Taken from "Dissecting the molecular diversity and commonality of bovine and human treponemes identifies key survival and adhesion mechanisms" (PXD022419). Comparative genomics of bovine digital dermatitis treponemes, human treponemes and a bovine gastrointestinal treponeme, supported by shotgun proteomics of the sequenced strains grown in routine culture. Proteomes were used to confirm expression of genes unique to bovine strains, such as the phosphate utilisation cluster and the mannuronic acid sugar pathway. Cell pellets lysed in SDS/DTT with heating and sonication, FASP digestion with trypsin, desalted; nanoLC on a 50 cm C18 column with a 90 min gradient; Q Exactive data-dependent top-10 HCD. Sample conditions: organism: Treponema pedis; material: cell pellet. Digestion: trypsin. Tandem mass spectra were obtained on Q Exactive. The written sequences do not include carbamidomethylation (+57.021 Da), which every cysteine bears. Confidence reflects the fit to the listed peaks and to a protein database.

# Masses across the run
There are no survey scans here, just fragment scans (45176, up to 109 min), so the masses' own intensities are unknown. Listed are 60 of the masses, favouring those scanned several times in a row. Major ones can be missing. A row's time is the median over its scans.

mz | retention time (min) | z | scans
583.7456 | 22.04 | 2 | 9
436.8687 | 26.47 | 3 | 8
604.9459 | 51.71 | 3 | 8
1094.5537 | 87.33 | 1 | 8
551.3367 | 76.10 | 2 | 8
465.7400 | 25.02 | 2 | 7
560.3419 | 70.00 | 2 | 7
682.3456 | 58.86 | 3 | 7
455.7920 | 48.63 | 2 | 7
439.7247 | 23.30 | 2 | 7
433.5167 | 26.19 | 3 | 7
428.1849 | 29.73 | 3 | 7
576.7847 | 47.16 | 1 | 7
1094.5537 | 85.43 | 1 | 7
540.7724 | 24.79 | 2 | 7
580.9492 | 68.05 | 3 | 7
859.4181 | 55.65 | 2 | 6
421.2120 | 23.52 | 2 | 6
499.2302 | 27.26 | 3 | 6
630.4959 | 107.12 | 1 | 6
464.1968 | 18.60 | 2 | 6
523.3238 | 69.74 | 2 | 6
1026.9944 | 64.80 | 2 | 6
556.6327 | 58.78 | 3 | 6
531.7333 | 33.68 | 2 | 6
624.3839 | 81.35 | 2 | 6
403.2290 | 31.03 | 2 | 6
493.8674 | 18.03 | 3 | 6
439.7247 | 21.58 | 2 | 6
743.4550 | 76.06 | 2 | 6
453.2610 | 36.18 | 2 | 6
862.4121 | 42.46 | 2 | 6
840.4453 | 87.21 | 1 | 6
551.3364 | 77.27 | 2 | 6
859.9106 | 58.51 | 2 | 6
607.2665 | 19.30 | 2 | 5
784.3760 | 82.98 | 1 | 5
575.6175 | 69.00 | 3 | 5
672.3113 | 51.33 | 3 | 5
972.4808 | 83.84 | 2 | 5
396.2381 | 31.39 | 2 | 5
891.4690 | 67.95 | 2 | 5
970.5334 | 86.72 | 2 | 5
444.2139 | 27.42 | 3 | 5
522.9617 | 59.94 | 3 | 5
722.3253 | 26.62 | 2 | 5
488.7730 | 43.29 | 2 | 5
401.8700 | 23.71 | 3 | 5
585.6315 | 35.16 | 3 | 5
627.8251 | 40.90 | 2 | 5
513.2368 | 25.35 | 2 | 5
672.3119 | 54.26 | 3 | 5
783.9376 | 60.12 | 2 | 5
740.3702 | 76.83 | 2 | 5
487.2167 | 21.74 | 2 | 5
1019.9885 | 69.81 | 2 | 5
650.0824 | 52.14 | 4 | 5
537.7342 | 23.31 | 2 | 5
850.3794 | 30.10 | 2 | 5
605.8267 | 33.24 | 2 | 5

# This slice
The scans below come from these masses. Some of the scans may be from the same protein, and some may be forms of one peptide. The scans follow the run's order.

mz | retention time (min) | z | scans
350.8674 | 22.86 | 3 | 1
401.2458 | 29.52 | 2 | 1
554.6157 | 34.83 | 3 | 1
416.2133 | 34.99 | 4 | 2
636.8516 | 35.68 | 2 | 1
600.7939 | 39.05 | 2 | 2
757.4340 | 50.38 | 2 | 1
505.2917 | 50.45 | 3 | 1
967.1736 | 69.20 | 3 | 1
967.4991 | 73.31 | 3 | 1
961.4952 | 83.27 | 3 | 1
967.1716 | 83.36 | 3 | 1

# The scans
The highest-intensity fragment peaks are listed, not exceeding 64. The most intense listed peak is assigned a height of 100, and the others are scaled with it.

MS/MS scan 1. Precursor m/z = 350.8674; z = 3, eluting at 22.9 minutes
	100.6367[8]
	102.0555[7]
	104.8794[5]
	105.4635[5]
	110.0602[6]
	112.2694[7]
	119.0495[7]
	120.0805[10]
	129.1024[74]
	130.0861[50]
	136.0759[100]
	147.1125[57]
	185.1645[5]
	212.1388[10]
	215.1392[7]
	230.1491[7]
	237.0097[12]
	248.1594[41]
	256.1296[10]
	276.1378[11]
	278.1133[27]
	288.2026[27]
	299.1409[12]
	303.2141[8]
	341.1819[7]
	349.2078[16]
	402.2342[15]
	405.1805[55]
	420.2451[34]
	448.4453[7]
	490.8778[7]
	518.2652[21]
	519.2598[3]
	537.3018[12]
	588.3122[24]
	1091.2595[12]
Plausible peptides:
1. M[Oxidation]KEIIATTK | near certain
From: Endoribonuclease L-PSP (TPE_0422, S5ZY40, Treponema pedis)
Peak assignments:
	100.6367[8] <?>
	102.0555[7] <immonium E>
	104.8794[5] <?>
	105.4635[5] <?>
	110.0602[6] <?>
	112.2694[7] <?>
	119.0495[7] <?>
	120.0805[10] <?>
	129.1024[74] <y1-18>
	130.0861[50] <y1-17>
	136.0759[100] <?>
	147.1125[57] <y1>
	185.1645[5] <?>
	212.1388[10] <b2-64>
	215.1392[7] <?>
	230.1491[7] <y2-18>
	237.0097[12] <?>
	248.1594[41] <y2>
	256.1296[10] <?>
	276.1378[11] <b2>
	278.1133[27] <?>
	288.2026[27] <?>
	299.1409[12] <?>
	303.2141[8] <?>
	341.1819[7] <b3-64>
	349.2078[16] <y3>
	402.2342[15] <y4-18>
	405.1805[55] <b3>
	420.2451[34] <y4>
	448.4453[7] <?>
	490.8778[7] <?>
	518.2652[21] <b4>
	519.2598[3] <?>
	537.3018[12] <?>
	588.3122[24] <?>
	1091.2595[12] <?>

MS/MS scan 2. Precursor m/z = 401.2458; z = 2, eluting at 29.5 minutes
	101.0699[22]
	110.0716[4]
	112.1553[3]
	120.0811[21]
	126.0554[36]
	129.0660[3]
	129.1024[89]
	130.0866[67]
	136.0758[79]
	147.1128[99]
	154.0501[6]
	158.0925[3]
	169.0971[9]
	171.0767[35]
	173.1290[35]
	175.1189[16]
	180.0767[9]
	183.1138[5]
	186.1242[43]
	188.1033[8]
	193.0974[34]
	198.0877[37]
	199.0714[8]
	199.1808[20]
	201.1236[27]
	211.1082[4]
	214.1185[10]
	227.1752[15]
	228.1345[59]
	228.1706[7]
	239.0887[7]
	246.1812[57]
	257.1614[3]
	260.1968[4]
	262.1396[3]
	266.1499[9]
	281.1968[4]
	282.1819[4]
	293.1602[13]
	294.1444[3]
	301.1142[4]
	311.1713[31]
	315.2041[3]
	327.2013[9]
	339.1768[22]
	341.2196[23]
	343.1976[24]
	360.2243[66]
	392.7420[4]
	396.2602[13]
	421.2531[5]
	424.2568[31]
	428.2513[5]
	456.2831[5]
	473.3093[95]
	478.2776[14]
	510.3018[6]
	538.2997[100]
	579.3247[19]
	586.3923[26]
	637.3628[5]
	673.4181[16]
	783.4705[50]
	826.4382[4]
Plausible peptides:
1. QSLLNVK | near certain
From: Endoribonuclease L-PSP (TPE_0422, S5ZY40, Treponema pedis)
Peak assignments:
	101.0699[22] <a1>
	110.0716[4] <?>
	112.1553[3] <?>
	120.0811[21] <?>
	126.0554[36] <?>
	129.0660[3] <?>
	129.1024[89] <y1-18>
	130.0866[67] <y1-17>
	136.0758[79] <?>
	147.1128[99] <y1>
	154.0501[6] <?>
	158.0925[3] <?>
	169.0971[9] <?>
	171.0767[35] <?>
	173.1290[35] <internal-SL-28>
	175.1189[16] <?>
	180.0767[9] <?>
	183.1138[5] <internal-SL-18>
	186.1242[43] <internal-NV-28>
	188.1033[8] <a2>
	193.0974[34] <?>
	198.0877[37] <b2-18>
	199.0714[8] <b2-17>
	199.1808[20] <internal-LL-28>
	201.1236[27] <internal-SL>
	211.1082[4] <?>
	214.1185[10] <internal-NV>
	227.1752[15] <internal-LL>
	228.1345[59] <internal-LN>
	228.1706[7] <y2-18>
	239.0887[7] <?>
	246.1812[57] <y2>
	257.1614[3] <?>
	260.1968[4] <?>
	262.1396[3] <?>
	266.1499[9] <?>
	281.1968[4] <?>
	282.1819[4] <?>
	293.1602[13] <?>
	294.1444[3] <?>
	301.1142[4] <?>
	311.1713[31] <b3-18>
	315.2041[3] <?>
	327.2013[9] <internal-LNV>
	339.1768[22] <?>
	341.2196[23] <internal-LLN>
	343.1976[24] <y3-17>
	360.2243[66] <y3>
	392.7420[4] <?>
	396.2602[13] <?>
	421.2531[5] <?>
	424.2568[31] <b4-18>
	428.2513[5] <internal-SLLN>
	456.2831[5] <y4-17>
	473.3093[95] <y4>
	478.2776[14] <?>
	510.3018[6] <?>
	538.2997[100] <b5-18>
	579.3247[19] <?>
	586.3923[26] <y5>
	637.3628[5] <b6-18>
	673.4181[16] <y6>
	783.4705[50] <?>
	826.4382[4] <?>

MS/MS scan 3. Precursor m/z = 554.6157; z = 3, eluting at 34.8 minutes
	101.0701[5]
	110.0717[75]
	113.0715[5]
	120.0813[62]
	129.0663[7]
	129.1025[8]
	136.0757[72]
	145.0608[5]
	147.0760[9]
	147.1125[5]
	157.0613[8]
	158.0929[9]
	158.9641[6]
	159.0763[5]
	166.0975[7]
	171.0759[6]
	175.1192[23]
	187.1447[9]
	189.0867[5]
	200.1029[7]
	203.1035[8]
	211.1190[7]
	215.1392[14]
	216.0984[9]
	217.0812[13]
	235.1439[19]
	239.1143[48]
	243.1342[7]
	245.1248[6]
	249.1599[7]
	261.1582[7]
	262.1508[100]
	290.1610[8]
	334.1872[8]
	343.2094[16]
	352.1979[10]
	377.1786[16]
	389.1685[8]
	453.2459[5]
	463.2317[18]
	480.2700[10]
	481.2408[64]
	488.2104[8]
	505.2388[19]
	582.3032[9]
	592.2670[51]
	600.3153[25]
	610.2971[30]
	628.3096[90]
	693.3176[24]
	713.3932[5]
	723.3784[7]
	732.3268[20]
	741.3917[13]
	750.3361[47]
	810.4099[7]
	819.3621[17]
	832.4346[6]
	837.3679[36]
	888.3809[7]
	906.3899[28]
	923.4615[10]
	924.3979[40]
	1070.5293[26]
Plausible peptides:
1. VYSEIFGEEKHPAR | very likely
From: Endoribonuclease L-PSP (TPE_0422, S5ZY40, Treponema pedis)
Peak assignments:
	101.0701[5] <?>
	110.0717[75] <immonium H>
	113.0715[5] <?>
	120.0813[62] <immonium F>
	129.0663[7] <?>
	129.1025[8] <?>
	136.0757[72] <immonium Y>
	145.0608[5] <?>
	147.0760[9] <?>
	147.1125[5] <?>
	157.0613[8] <?>
	158.0929[9] <y1-17>
	158.9641[6] <?>
	159.0763[5] <?>
	166.0975[7] <?>
	171.0759[6] <?>
	175.1192[23] <y1>
	187.1447[9] <?>
	189.0867[5] <?>
	200.1029[7] <?>
	203.1035[8] <?>
	211.1190[7] <?>
	215.1392[14] <?>
	216.0984[9] <?>
	217.0812[13] <?>
	235.1439[19] <a2>
	239.1143[48] <?>
	243.1342[7] <?>
	245.1248[6] <b2-18>
	249.1599[7] <?>
	261.1582[7] <?>
	262.1508[100] <?>
	290.1610[8] <?>
	334.1872[8] <?>
	343.2094[16] <y3>
	352.1979[10] <?>
	377.1786[16] <?>
	389.1685[8] <?>
	453.2459[5] <?>
	463.2317[18] <?>
	480.2700[10] <y4>
	481.2408[64] <?>
	488.2104[8] <?>
	505.2388[19] <?>
	582.3032[9] <?>
	592.2670[51] <?>
	600.3153[25] <?>
	610.2971[30] <?>
	628.3096[90] <?>
	693.3176[24] <?>
	713.3932[5] <?>
	723.3784[7] <?>
	732.3268[20] <?>
	741.3917[13] <?>
	750.3361[47] <?>
	810.4099[7] <?>
	819.3621[17] <?>
	832.4346[6] <?>
	837.3679[36] <?>
	888.3809[7] <?>
	906.3899[28] <?>
	923.4615[10] <y8>
	924.3979[40] <?>
	1070.5293[26] <y9>
Another precursor seems to contribute: HTIEFLSSGTSQDSR, charge 3, m/z 555.60; its peaks: b2 at 239.1143, y2 at 262.1508, b3 at 352.1979, y3 at 377.1786, b4 at 481.2408, y4 at 505.2388, y5 at 592.2670, b5 at 628.3096, y6 at 693.3176, b6 at 741.3917, y7 at 750.3361, y8 at 837.3679, y9 at 924.3979

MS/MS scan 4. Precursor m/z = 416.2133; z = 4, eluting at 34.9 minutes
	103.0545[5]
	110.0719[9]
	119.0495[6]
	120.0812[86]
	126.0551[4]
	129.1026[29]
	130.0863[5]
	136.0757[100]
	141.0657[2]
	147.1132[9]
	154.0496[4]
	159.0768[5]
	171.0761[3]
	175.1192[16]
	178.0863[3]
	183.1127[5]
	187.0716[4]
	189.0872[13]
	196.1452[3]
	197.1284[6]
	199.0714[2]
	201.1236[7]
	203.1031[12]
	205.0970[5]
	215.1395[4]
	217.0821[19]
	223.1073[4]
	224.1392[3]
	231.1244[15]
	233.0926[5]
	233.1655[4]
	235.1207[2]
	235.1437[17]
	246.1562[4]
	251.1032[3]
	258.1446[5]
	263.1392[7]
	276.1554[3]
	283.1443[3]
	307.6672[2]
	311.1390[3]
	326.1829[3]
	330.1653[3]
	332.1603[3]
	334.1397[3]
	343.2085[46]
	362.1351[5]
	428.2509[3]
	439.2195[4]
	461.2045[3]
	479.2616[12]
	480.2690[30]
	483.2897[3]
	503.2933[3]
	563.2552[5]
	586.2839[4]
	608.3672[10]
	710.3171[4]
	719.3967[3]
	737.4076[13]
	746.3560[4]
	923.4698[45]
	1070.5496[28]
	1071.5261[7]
The same neutral mass as scan 3, at another charge and at about the same time. Recurring here: scan 3's y1, y3, y4 and y8.
Plausible peptides:
1. VYSEIFGEEKHPAR | near certain
From: Endoribonuclease L-PSP (TPE_0422, S5ZY40, Treponema pedis)
Peak assignments:
	103.0545[5] <?>
	110.0719[9] <immonium H>
	119.0495[6] <?>
	120.0812[86] <immonium F>
	126.0551[4] <?>
	129.1026[29] <?>
	130.0863[5] <?>
	136.0757[100] <immonium Y>
	141.0657[2] <?>
	147.1132[9] <?>
	154.0496[4] <?>
	159.0768[5] <internal-GE-28>
	171.0761[3] <?>
	175.1192[16] <y1>
	178.0863[3] <?>
	183.1127[5] <?>
	187.0716[4] <internal-GE>
	189.0872[13] <internal-SE-28>
	196.1452[3] <?>
	197.1284[6] <?>
	199.0714[2] <internal-SE-18>
	201.1236[7] <?>
	203.1031[12] <?>
	205.0970[5] <internal-FG>
	215.1395[4] <?>
	217.0821[19] <internal-SE>
	223.1073[4] <internal-YS-28>
	224.1392[3] <?>
	231.1244[15] <?>
	233.0926[5] <internal-YS-18>
	233.1655[4] <?>
	235.1207[2] <internal-HP>
	235.1437[17] <a2>
	246.1562[4] <y2>
	251.1032[3] <internal-YS>
	258.1446[5] <internal-EK>
	263.1392[7] <b2>
	276.1554[3] <?>
	283.1443[3] <?>
	307.6672[2] <?>
	311.1390[3] <?>
	326.1829[3] <y3-17>
	330.1653[3] <internal-SEI>
	332.1603[3] <b3-18>
	334.1397[3] <internal-FGE>
	343.2085[46] <y3>
	362.1351[5] <?>
	428.2509[3] <?>
	439.2195[4] <?>
	461.2045[3] <b4-18>
	479.2616[12] <?>
	480.2690[30] <y4>
	483.2897[3] <?>
	503.2933[3] <?>
	563.2552[5] <?>
	586.2839[4] <?>
	608.3672[10] <y5>
	710.3171[4] <?>
	719.3967[3] <y6-18>
	737.4076[13] <y6>
	746.3560[4] <?>
	923.4698[45] <y8>
	1070.5496[28] <?>
	1071.5261[7] <?>

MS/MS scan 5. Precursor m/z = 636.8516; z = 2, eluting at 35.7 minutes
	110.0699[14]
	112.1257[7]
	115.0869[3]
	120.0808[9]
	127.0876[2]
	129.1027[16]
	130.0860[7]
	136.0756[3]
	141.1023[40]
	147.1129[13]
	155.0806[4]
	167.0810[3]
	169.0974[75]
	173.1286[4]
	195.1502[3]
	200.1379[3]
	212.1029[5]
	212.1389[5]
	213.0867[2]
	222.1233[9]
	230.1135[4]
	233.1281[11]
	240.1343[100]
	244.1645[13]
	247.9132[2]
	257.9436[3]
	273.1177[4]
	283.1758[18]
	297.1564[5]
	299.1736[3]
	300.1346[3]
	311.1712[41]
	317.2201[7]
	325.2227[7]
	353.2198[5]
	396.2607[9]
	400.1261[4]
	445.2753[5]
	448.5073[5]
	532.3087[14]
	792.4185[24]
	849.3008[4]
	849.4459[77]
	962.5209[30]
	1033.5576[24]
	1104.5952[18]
Plausible peptides:
1. APAAIGPYSQGIK | near certain
From: Endoribonuclease L-PSP (TPE_0422, S5ZY40, Treponema pedis)
Peak assignments:
	110.0699[14] <?>
	112.1257[7] <?>
	115.0869[3] <?>
	120.0808[9] <?>
	127.0876[2] <internal-GP-28>
	129.1027[16] <y1-18>
	130.0860[7] <y1-17>
	136.0756[3] <immonium Y>
	141.1023[40] <a2>
	147.1129[13] <y1>
	155.0806[4] <internal-GP>
	167.0810[3] <?>
	169.0974[75] <b2>
	173.1286[4] <?>
	195.1502[3] <?>
	200.1379[3] <?>
	212.1029[5] <?>
	212.1389[5] <a3>
	213.0867[2] <?>
	222.1233[9] <b3-18>
	230.1135[4] <?>
	233.1281[11] <?>
	240.1343[100] <b3>
	244.1645[13] <?>
	247.9132[2] <?>
	257.9436[3] <?>
	273.1177[4] <internal-SQG>
	283.1758[18] <a4>
	297.1564[5] <?>
	299.1736[3] <internal-QGI>
	300.1346[3] <?>
	311.1712[41] <b4>
	317.2201[7] <y3>
	325.2227[7] <?>
	353.2198[5] <internal-PAAI>
	396.2607[9] <?>
	400.1261[4] <?>
	445.2753[5] <y4>
	448.5073[5] <?>
	532.3087[14] <y5>
	792.4185[24] <y7>
	849.3008[4] <?>
	849.4459[77] <y8>
	962.5209[30] <y9>
	1033.5576[24] <y10>
	1104.5952[18] <y11>

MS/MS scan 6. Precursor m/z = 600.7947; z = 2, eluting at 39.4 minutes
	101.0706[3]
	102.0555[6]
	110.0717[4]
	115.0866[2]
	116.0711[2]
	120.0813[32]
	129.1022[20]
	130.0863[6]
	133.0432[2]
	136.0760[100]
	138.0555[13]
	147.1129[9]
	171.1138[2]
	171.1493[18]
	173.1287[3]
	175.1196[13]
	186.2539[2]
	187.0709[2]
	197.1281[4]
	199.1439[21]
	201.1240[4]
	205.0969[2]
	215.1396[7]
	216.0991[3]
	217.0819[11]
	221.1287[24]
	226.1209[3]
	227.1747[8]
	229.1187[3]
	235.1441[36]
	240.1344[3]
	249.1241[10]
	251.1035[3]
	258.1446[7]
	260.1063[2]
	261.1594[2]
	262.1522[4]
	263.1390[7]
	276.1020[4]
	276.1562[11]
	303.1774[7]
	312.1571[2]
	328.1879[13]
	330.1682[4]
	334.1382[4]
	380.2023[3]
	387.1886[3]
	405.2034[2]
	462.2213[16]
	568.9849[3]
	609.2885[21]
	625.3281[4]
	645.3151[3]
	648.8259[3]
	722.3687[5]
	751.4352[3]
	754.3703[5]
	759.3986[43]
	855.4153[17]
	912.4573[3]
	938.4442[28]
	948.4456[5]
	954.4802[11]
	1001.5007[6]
Relative to scan 4, this peptide measures about 461.25 Da lighter. Recurring here: that scan's b2. Moved by the same mass: scan 4's y5 to 147.1129 (y1 here), y6 to 276.1562 (y2 here), y8 to 462.2213 (y4 here).
Plausible peptides:
1. VYSEIFGEEK | near certain
From: Endoribonuclease L-PSP (TPE_0422, S5ZY40, Treponema pedis)
Peak assignments:
	101.0706[3] <?>
	102.0555[6] <immonium E>
	110.0717[4] <?>
	115.0866[2] <?>
	116.0711[2] <?>
	120.0813[32] <immonium F>
	129.1022[20] <y1-18>
	130.0863[6] <y1-17>
	133.0432[2] <?>
	136.0760[100] <immonium Y>
	138.0555[13] <?>
	147.1129[9] <y1>
	171.1138[2] <?>
	171.1493[18] <?>
	173.1287[3] <?>
	175.1196[13] <?>
	186.2539[2] <?>
	187.0709[2] <internal-GE>
	197.1281[4] <?>
	199.1439[21] <?>
	201.1240[4] <?>
	205.0969[2] <internal-FG>
	215.1396[7] <?>
	216.0991[3] <?>
	217.0819[11] <internal-SE>
	221.1287[24] <?>
	226.1209[3] <?>
	227.1747[8] <?>
	229.1187[3] <?>
	235.1441[36] <a2>
	240.1344[3] <?>
	249.1241[10] <?>
	251.1035[3] <internal-YS>
	258.1446[7] <y2-18>
	260.1063[2] <?>
	261.1594[2] <internal-IF>
	262.1522[4] <?>
	263.1390[7] <b2>
	276.1020[4] <?>
	276.1562[11] <y2>
	303.1774[7] <?>
	312.1571[2] <internal-SEI-18>
	328.1879[13] <?>
	330.1682[4] <internal-SEI>
	334.1382[4] <internal-FGE>
	380.2023[3] <?>
	387.1886[3] <y3-18>
	405.2034[2] <y3>
	462.2213[16] <y4>
	568.9849[3] <?>
	609.2885[21] <y5>
	625.3281[4] <?>
	645.3151[3] <?>
	648.8259[3] <?>
	722.3687[5] <y6>
	751.4352[3] <?>
	754.3703[5] <?>
	759.3986[43] <?>
	855.4153[17] <?>
	912.4573[3] <?>
	938.4442[28] <y8>
	948.4456[5] <?>
	954.4802[11] <?>
	1001.5007[6] <?>

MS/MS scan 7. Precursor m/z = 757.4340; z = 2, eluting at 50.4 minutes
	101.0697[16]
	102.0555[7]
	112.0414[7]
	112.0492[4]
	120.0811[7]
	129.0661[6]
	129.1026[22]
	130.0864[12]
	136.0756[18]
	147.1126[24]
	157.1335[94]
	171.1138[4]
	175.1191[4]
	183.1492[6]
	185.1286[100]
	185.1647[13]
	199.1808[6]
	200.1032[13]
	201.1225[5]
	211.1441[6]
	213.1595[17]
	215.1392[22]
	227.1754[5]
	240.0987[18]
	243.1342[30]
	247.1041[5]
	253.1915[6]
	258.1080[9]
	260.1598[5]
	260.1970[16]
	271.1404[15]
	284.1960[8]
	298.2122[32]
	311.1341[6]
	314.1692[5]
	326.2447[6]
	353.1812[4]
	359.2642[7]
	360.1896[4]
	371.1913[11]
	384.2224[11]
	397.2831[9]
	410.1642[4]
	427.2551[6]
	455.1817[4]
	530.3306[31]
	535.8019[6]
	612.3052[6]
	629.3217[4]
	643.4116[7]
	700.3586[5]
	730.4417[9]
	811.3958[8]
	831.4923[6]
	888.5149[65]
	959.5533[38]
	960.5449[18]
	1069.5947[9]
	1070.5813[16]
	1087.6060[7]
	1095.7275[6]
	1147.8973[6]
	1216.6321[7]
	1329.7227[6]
Plausible peptides:
1. AILEQAGTSLGNVIK | near certain
From: Endoribonuclease L-PSP (TPE_0422, S5ZY40, Treponema pedis)
Peak assignments:
	101.0697[16] <immonium Q>
	102.0555[7] <immonium E>
	112.0414[7] <?>
	112.0492[4] <?>
	120.0811[7] <?>
	129.0661[6] <internal-AG>
	129.1026[22] <y1-18>
	130.0864[12] <y1-17>
	136.0756[18] <?>
	147.1126[24] <y1>
	157.1335[94] <a2>
	171.1138[4] <internal-LG>
	175.1191[4] <?>
	183.1492[6] <?>
	185.1286[100] <b2>
	185.1647[13] <internal-VI-28>
	199.1808[6] <internal-IL-28>
	200.1032[13] <internal-QA>
	201.1225[5] <internal-SL>
	211.1441[6] <?>
	213.1595[17] <internal-VI>
	215.1392[22] <internal-LE-28>
	227.1754[5] <internal-IL>
	240.0987[18] <internal-EQ-18>
	243.1342[30] <internal-LE>
	247.1041[5] <?>
	253.1915[6] <?>
	258.1080[9] <internal-EQ>
	260.1598[5] <?>
	260.1970[16] <y2>
	271.1404[15] <internal-GNV>
	284.1960[8] <?>
	298.2122[32] <b3>
	311.1341[6] <?>
	314.1692[5] <?>
	326.2447[6] <?>
	353.1812[4] <internal-LEQ-18>
	359.2642[7] <y3>
	360.1896[4] <?>
	371.1913[11] <internal-LEQ>
	384.2224[11] <internal-LGNV>
	397.2831[9] <?>
	410.1642[4] <?>
	427.2551[6] <b4>
	455.1817[4] <?>
	530.3306[31] <y5>
	535.8019[6] <y11-17^2>
	612.3052[6] <?>
	629.3217[4] <?>
	643.4116[7] <y6>
	700.3586[5] <?>
	730.4417[9] <y7>
	811.3958[8] <?>
	831.4923[6] <y8>
	888.5149[65] <y9>
	959.5533[38] <y10>
	960.5449[18] <?>
	1069.5947[9] <y11-18>
	1070.5813[16] <y11-17>
	1087.6060[7] <y11>
	1095.7275[6] <?>
	1147.8973[6] <?>
	1216.6321[7] <?>
	1329.7227[6] <y13>

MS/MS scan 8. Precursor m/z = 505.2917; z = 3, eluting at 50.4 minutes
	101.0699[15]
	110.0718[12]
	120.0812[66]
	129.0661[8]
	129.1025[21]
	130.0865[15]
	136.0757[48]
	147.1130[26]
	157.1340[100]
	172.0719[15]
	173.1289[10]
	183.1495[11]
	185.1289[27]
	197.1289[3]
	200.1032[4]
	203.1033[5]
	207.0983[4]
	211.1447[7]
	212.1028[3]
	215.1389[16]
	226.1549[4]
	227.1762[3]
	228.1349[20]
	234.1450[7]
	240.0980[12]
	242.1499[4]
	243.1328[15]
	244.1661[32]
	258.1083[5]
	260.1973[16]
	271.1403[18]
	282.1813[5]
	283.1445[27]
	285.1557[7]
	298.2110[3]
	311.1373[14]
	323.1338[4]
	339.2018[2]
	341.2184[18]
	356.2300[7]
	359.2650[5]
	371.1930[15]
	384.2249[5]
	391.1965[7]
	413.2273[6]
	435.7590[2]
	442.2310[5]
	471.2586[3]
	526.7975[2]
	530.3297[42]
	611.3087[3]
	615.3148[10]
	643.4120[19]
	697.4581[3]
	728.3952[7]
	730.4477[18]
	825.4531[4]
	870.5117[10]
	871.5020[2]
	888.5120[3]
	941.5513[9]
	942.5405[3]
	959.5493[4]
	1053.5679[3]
Same neutral mass as scan 7, at another charge and at about the same time. Recurring here: scan 7's y1, y2, y3, y5, y6, y7, y9 and y10.
Plausible peptides:
1. AILEQAGTSLGNVIK | near certain
From: Endoribonuclease L-PSP (TPE_0422, S5ZY40, Treponema pedis)
Peak assignments:
	101.0699[15] <immonium Q>
	110.0718[12] <?>
	120.0812[66] <?>
	129.0661[8] <?>
	129.1025[21] <y1-18>
	130.0865[15] <y1-17>
	136.0757[48] <?>
	147.1130[26] <y1>
	157.1340[100] <a2>
	172.0719[15] <?>
	173.1289[10] <?>
	183.1495[11] <?>
	185.1289[27] <b2>
	197.1289[3] <?>
	200.1032[4] <?>
	203.1033[5] <?>
	207.0983[4] <?>
	211.1447[7] <?>
	212.1028[3] <?>
	215.1389[16] <?>
	226.1549[4] <?>
	227.1762[3] <?>
	228.1349[20] <?>
	234.1450[7] <?>
	240.0980[12] <?>
	242.1499[4] <?>
	243.1328[15] <?>
	244.1661[32] <?>
	258.1083[5] <?>
	260.1973[16] <y2>
	271.1403[18] <internal-GNV>
	282.1813[5] <?>
	283.1445[27] <?>
	285.1557[7] <internal-LGN>
	298.2110[3] <b3>
	311.1373[14] <?>
	323.1338[4] <?>
	339.2018[2] <?>
	341.2184[18] <?>
	356.2300[7] <?>
	359.2650[5] <y3>
	371.1930[15] <internal-LEQ>
	384.2249[5] <internal-LGNV>
	391.1965[7] <?>
	413.2273[6] <?>
	435.7590[2] <y9-18^2>
	442.2310[5] <internal-LEQA>
	471.2586[3] <?>
	526.7975[2] <?>
	530.3297[42] <y5>
	611.3087[3] <?>
	615.3148[10] <?>
	643.4120[19] <y6>
	697.4581[3] <?>
	728.3952[7] <?>
	730.4477[18] <y7>
	825.4531[4] <?>
	870.5117[10] <y9-18>
	871.5020[2] <y9-17>
	888.5120[3] <y9>
	941.5513[9] <y10-18>
	942.5405[3] <?>
	959.5493[4] <y10>
	1053.5679[3] <?>

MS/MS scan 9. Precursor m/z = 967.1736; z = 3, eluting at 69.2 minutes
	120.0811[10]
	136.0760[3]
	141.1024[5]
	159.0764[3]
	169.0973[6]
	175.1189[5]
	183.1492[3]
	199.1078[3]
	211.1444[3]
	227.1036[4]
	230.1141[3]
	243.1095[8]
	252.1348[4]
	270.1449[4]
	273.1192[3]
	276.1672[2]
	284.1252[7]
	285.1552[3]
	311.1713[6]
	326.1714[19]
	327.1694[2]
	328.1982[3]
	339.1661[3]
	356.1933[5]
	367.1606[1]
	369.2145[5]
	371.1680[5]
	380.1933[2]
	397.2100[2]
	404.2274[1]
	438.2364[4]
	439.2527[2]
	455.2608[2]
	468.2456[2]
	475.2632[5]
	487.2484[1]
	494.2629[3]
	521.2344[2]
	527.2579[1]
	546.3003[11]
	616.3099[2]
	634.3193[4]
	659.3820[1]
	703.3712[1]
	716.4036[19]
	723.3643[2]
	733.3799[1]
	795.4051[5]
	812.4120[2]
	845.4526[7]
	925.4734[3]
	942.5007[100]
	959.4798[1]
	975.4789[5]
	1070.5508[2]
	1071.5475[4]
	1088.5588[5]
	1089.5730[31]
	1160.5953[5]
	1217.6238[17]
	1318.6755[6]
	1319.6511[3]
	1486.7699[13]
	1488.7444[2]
Plausible peptides:
1. ANGLVFTSGQLPLDPATGAFPEGIAAQTR | near certain
From: Endoribonuclease L-PSP (TPE_0422, S5ZY40, Treponema pedis)
Peak assignments:
	120.0811[10] <immonium F>
	136.0760[3] <?>
	141.1024[5] <internal-PA-28>
	159.0764[3] <internal-TG>
	169.0973[6] <internal-PA>
	175.1189[5] <y1>
	183.1492[3] <internal-LP-28>
	199.1078[3] <internal-PE-28>
	211.1444[3] <internal-LP>
	227.1036[4] <internal-PE>
	230.1141[3] <internal-QT>
	243.1095[8] <b3>
	252.1348[4] <internal-PAT-18>
	270.1449[4] <internal-PAT>
	273.1192[3] <internal-SGQ>
	276.1672[2] <y2>
	284.1252[7] <internal-DPA>
	285.1552[3] <internal-NGL>
	311.1713[6] <?>
	326.1714[19] <internal-PLD>
	327.1694[2] <internal-PATG>
	328.1982[3] <a4>
	339.1661[3] <b4-17>
	356.1933[5] <b4>
	367.1606[1] <?>
	369.2145[5] <?>
	371.1680[5] <?>
	380.1933[2] <?>
	397.2100[2] <internal-LDPA>
	404.2274[1] <y3>
	438.2364[4] <b5-17>
	439.2527[2] <internal-LPLD>
	455.2608[2] <b5>
	468.2456[2] <internal-PEGIA>
	475.2632[5] <y4>
	487.2484[1] <?>
	494.2629[3] <internal-PLDPA>
	521.2344[2] <?>
	527.2579[1] <?>
	546.3003[11] <y5>
	616.3099[2] <?>
	634.3193[4] <?>
	659.3820[1] <y6>
	703.3712[1] <b7>
	716.4036[19] <y7>
	723.3643[2] <?>
	733.3799[1] <?>
	795.4051[5] <?>
	812.4120[2] <?>
	845.4526[7] <y8>
	925.4734[3] <y9-17>
	942.5007[100] <y9>
	959.4798[1] <?>
	975.4789[5] <b10>
	1070.5508[2] <b11-18>
	1071.5475[4] <b11-17>
	1088.5588[5] <b11>
	1089.5730[31] <y10>
	1160.5953[5] <y11>
	1217.6238[17] <y12>
	1318.6755[6] <y13>
	1319.6511[3] <?>
	1486.7699[13] <y15>
	1488.7444[2] <?>

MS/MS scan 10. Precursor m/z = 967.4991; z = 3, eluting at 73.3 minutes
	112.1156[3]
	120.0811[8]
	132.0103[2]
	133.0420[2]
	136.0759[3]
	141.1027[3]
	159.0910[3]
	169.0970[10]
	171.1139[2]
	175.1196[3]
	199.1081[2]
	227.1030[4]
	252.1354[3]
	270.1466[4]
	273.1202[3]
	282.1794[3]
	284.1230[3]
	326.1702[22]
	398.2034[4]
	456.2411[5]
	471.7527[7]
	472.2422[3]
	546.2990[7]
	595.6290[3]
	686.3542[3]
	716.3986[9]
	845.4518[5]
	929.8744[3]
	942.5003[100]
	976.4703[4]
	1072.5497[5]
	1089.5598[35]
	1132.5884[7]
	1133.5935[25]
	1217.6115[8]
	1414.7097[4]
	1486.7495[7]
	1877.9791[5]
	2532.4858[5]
Compared with scan 9, the neutral mass is about 0.98 Da heavier. Shared peaks include scan 9's y1, y5, y7, y8, y9, y12 and y15. Moved by the same mass: that scan's b5 to 456.2411, b10 to 976.4703, b11 to 1089.5598.
Plausible peptides:
1. AN[Deamidated]GLVFTSGQLPLDPATGAFPEGIAAQTR | very likely
From: Endoribonuclease L-PSP (TPE_0422, S5ZY40, Treponema pedis)
Peak assignments:
	112.1156[3] <?>
	120.0811[8] <immonium F>
	132.0103[2] <?>
	133.0420[2] <?>
	136.0759[3] <?>
	141.1027[3] <internal-PA-28>
	159.0910[3] <?>
	169.0970[10] <internal-PA>
	171.1139[2] <internal-GL>
	175.1196[3] <y1>
	199.1081[2] <internal-PE-28>
	227.1030[4] <internal-PE>
	252.1354[3] <internal-PAT-18>
	270.1466[4] <internal-PAT>
	273.1202[3] <internal-SGQ>
	282.1794[3] <?>
	284.1230[3] <internal-DPA>
	326.1702[22] <internal-PLD>
	398.2034[4] <internal-PATGA>
	456.2411[5] <b5>
	471.7527[7] <y9^2>
	472.2422[3] <?>
	546.2990[7] <y5>
	595.6290[3] <?>
	686.3542[3] <b7-18>
	716.3986[9] <y7>
	845.4518[5] <y8>
	929.8744[3] <?>
	942.5003[100] <y9>
	976.4703[4] <b10>
	1072.5497[5] <b11-17>
	1089.5598[35] <b11>
	1132.5884[7] <?>
	1133.5935[25] <?>
	1217.6115[8] <y12>
	1414.7097[4] <b14>
	1486.7495[7] <y15>
	1877.9791[5] <?>
	2532.4858[5] <?>

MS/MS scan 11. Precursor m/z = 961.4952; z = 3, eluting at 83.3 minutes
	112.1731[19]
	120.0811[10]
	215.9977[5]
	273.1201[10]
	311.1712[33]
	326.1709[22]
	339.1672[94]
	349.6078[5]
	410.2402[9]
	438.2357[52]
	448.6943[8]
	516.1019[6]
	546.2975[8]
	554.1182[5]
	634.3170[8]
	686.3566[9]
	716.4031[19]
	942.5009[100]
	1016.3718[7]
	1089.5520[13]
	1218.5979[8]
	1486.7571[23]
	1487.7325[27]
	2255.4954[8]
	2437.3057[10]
Plausible peptides:
1. AN[Ammonia-loss]GLVFTSGQLPLDPATGAFPEGIAAQTR | long shot
From: Endoribonuclease L-PSP (TPE_0422, S5ZY40, Treponema pedis), if the peptide is right
Peak assignments:
	112.1731[19] <?>
	120.0811[10] <immonium F>
	215.9977[5] <?>
	273.1201[10] <internal-SGQ>
	311.1712[33] <a4>
	326.1709[22] <internal-PLD>
	339.1672[94] <b4>
	349.6078[5] <?>
	410.2402[9] <a5>
	438.2357[52] <b5>
	448.6943[8] <?>
	516.1019[6] <?>
	546.2975[8] <y5>
	554.1182[5] <?>
	634.3170[8] <?>
	686.3566[9] <b7>
	716.4031[19] <y7>
	942.5009[100] <y9>
	1016.3718[7] <?>
	1089.5520[13] <y10>
	1218.5979[8] <?>
	1486.7571[23] <y15>
	1487.7325[27] <?>
	2255.4954[8] <?>
	2437.3057[10] <?>

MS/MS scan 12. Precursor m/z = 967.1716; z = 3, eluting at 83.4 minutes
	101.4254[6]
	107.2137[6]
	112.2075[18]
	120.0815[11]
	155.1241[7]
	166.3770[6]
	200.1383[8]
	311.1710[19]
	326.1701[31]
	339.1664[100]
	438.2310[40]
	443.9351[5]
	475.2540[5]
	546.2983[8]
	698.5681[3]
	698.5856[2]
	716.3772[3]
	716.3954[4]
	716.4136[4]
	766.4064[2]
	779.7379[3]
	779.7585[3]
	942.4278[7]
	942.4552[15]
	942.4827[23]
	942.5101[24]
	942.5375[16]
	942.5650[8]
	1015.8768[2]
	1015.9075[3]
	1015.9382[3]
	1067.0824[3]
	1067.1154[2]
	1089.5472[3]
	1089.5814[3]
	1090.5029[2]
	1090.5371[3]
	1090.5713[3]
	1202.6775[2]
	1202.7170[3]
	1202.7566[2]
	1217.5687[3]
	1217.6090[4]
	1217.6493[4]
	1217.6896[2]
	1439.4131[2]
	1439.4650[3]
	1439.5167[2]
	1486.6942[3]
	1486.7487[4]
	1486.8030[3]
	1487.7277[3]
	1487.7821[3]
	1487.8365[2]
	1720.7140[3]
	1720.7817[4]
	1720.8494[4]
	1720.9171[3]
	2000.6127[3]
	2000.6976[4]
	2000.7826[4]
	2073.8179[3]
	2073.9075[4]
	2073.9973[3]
The same precursor as scan 9, but 14 min later. Shared peaks include scan 9's y4, y5, y7, y9, y10, y12 and y15.
Plausible peptides:
1. ANGLVFTSGQLPLDPATGAFPEGIAAQTR | very likely
From: Endoribonuclease L-PSP (TPE_0422, S5ZY40, Treponema pedis)
Peak assignments:
	101.4254[6] <?>
	107.2137[6] <?>
	112.2075[18] <?>
	120.0815[11] <immonium F>
	155.1241[7] <?>
	166.3770[6] <?>
	200.1383[8] <?>
	311.1710[19] <?>
	326.1701[31] <internal-PLD>
	339.1664[100] <b4-17>
	438.2310[40] <b5-17>
	443.9351[5] <?>
	475.2540[5] <y4>
	546.2983[8] <y5>
	698.5681[3] <?>
	698.5856[2] <?>
	716.3772[3] <?>
	716.3954[4] <?>
	716.4136[4] <y7>
	766.4064[2] <?>
	779.7379[3] <?>
	779.7585[3] <?>
	942.4278[7] <?>
	942.4552[15] <?>
	942.4827[23] <?>
	942.5101[24] <y9>
	942.5375[16] <?>
	942.5650[8] <?>
	1015.8768[2] <?>
	1015.9075[3] <?>
	1015.9382[3] <?>
	1067.0824[3] <?>
	1067.1154[2] <?>
	1089.5472[3] <?>
	1089.5814[3] <y10>
	1090.5029[2] <?>
	1090.5371[3] <y22-17^2>
	1090.5713[3] <?>
	1202.6775[2] <?>
	1202.7170[3] <?>
	1202.7566[2] <?>
	1217.5687[3] <?>
	1217.6090[4] <y12>
	1217.6493[4] <?>
	1217.6896[2] <?>
	1439.4131[2] <?>
	1439.4650[3] <?>
	1439.5167[2] <?>
	1486.6942[3] <?>
	1486.7487[4] <y15>
	1486.8030[3] <?>
	1487.7277[3] <?>
	1487.7821[3] <?>
	1487.8365[2] <?>
	1720.7140[3] <?>
	1720.7817[4] <?>
	1720.8494[4] <?>
	1720.9171[3] <?>
	2000.6127[3] <?>
	2000.6976[4] <?>
	2000.7826[4] <?>
	2073.8179[3] <?>
	2073.9075[4] <?>
	2073.9973[3] <?>

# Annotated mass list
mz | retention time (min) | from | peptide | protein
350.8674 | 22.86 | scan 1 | M[Oxidation]KEIIATTK | Endoribonuclease L-PSP (S5ZY40)
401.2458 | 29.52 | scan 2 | QSLLNVK | Endoribonuclease L-PSP (S5ZY40)
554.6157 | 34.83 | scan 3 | VYSEIFGEEKHPAR | Endoribonuclease L-PSP (S5ZY40)
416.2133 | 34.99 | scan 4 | VYSEIFGEEKHPAR | Endoribonuclease L-PSP (S5ZY40)
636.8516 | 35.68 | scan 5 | APAAIGPYSQGIK | Endoribonuclease L-PSP (S5ZY40)
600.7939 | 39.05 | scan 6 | VYSEIFGEEK | Endoribonuclease L-PSP (S5ZY40)
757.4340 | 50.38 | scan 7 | AILEQAGTSLGNVIK | Endoribonuclease L-PSP (S5ZY40)
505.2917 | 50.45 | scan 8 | AILEQAGTSLGNVIK | Endoribonuclease L-PSP (S5ZY40)
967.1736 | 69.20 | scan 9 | ANGLVFTSGQLPLDPATGAFPEGIAAQTR | Endoribonuclease L-PSP (S5ZY40)
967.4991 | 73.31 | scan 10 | AN[Deamidated]GLVFTSGQLPLDPATGAFPEGIAAQTR | Endoribonuclease L-PSP (S5ZY40)
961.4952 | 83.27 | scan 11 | AN[Ammonia-loss]GLVFTSGQLPLDPATGAFPEGIAAQTR (only a guess) | Endoribonuclease L-PSP (S5ZY40), if the peptide is right
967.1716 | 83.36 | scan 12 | ANGLVFTSGQLPLDPATGAFPEGIAAQTR | Endoribonuclease L-PSP (S5ZY40)

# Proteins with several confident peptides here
- Scans 1, 2, 3, 4, 5, 6, 7, 8, 9, 10 and 12: 7 peptides of Endoribonuclease L-PSP (TPE_0422, S5ZY40, Treponema pedis). These scans cover residues 1-73 and 90-103 of its 125 residues. Scan 11 may belong here too.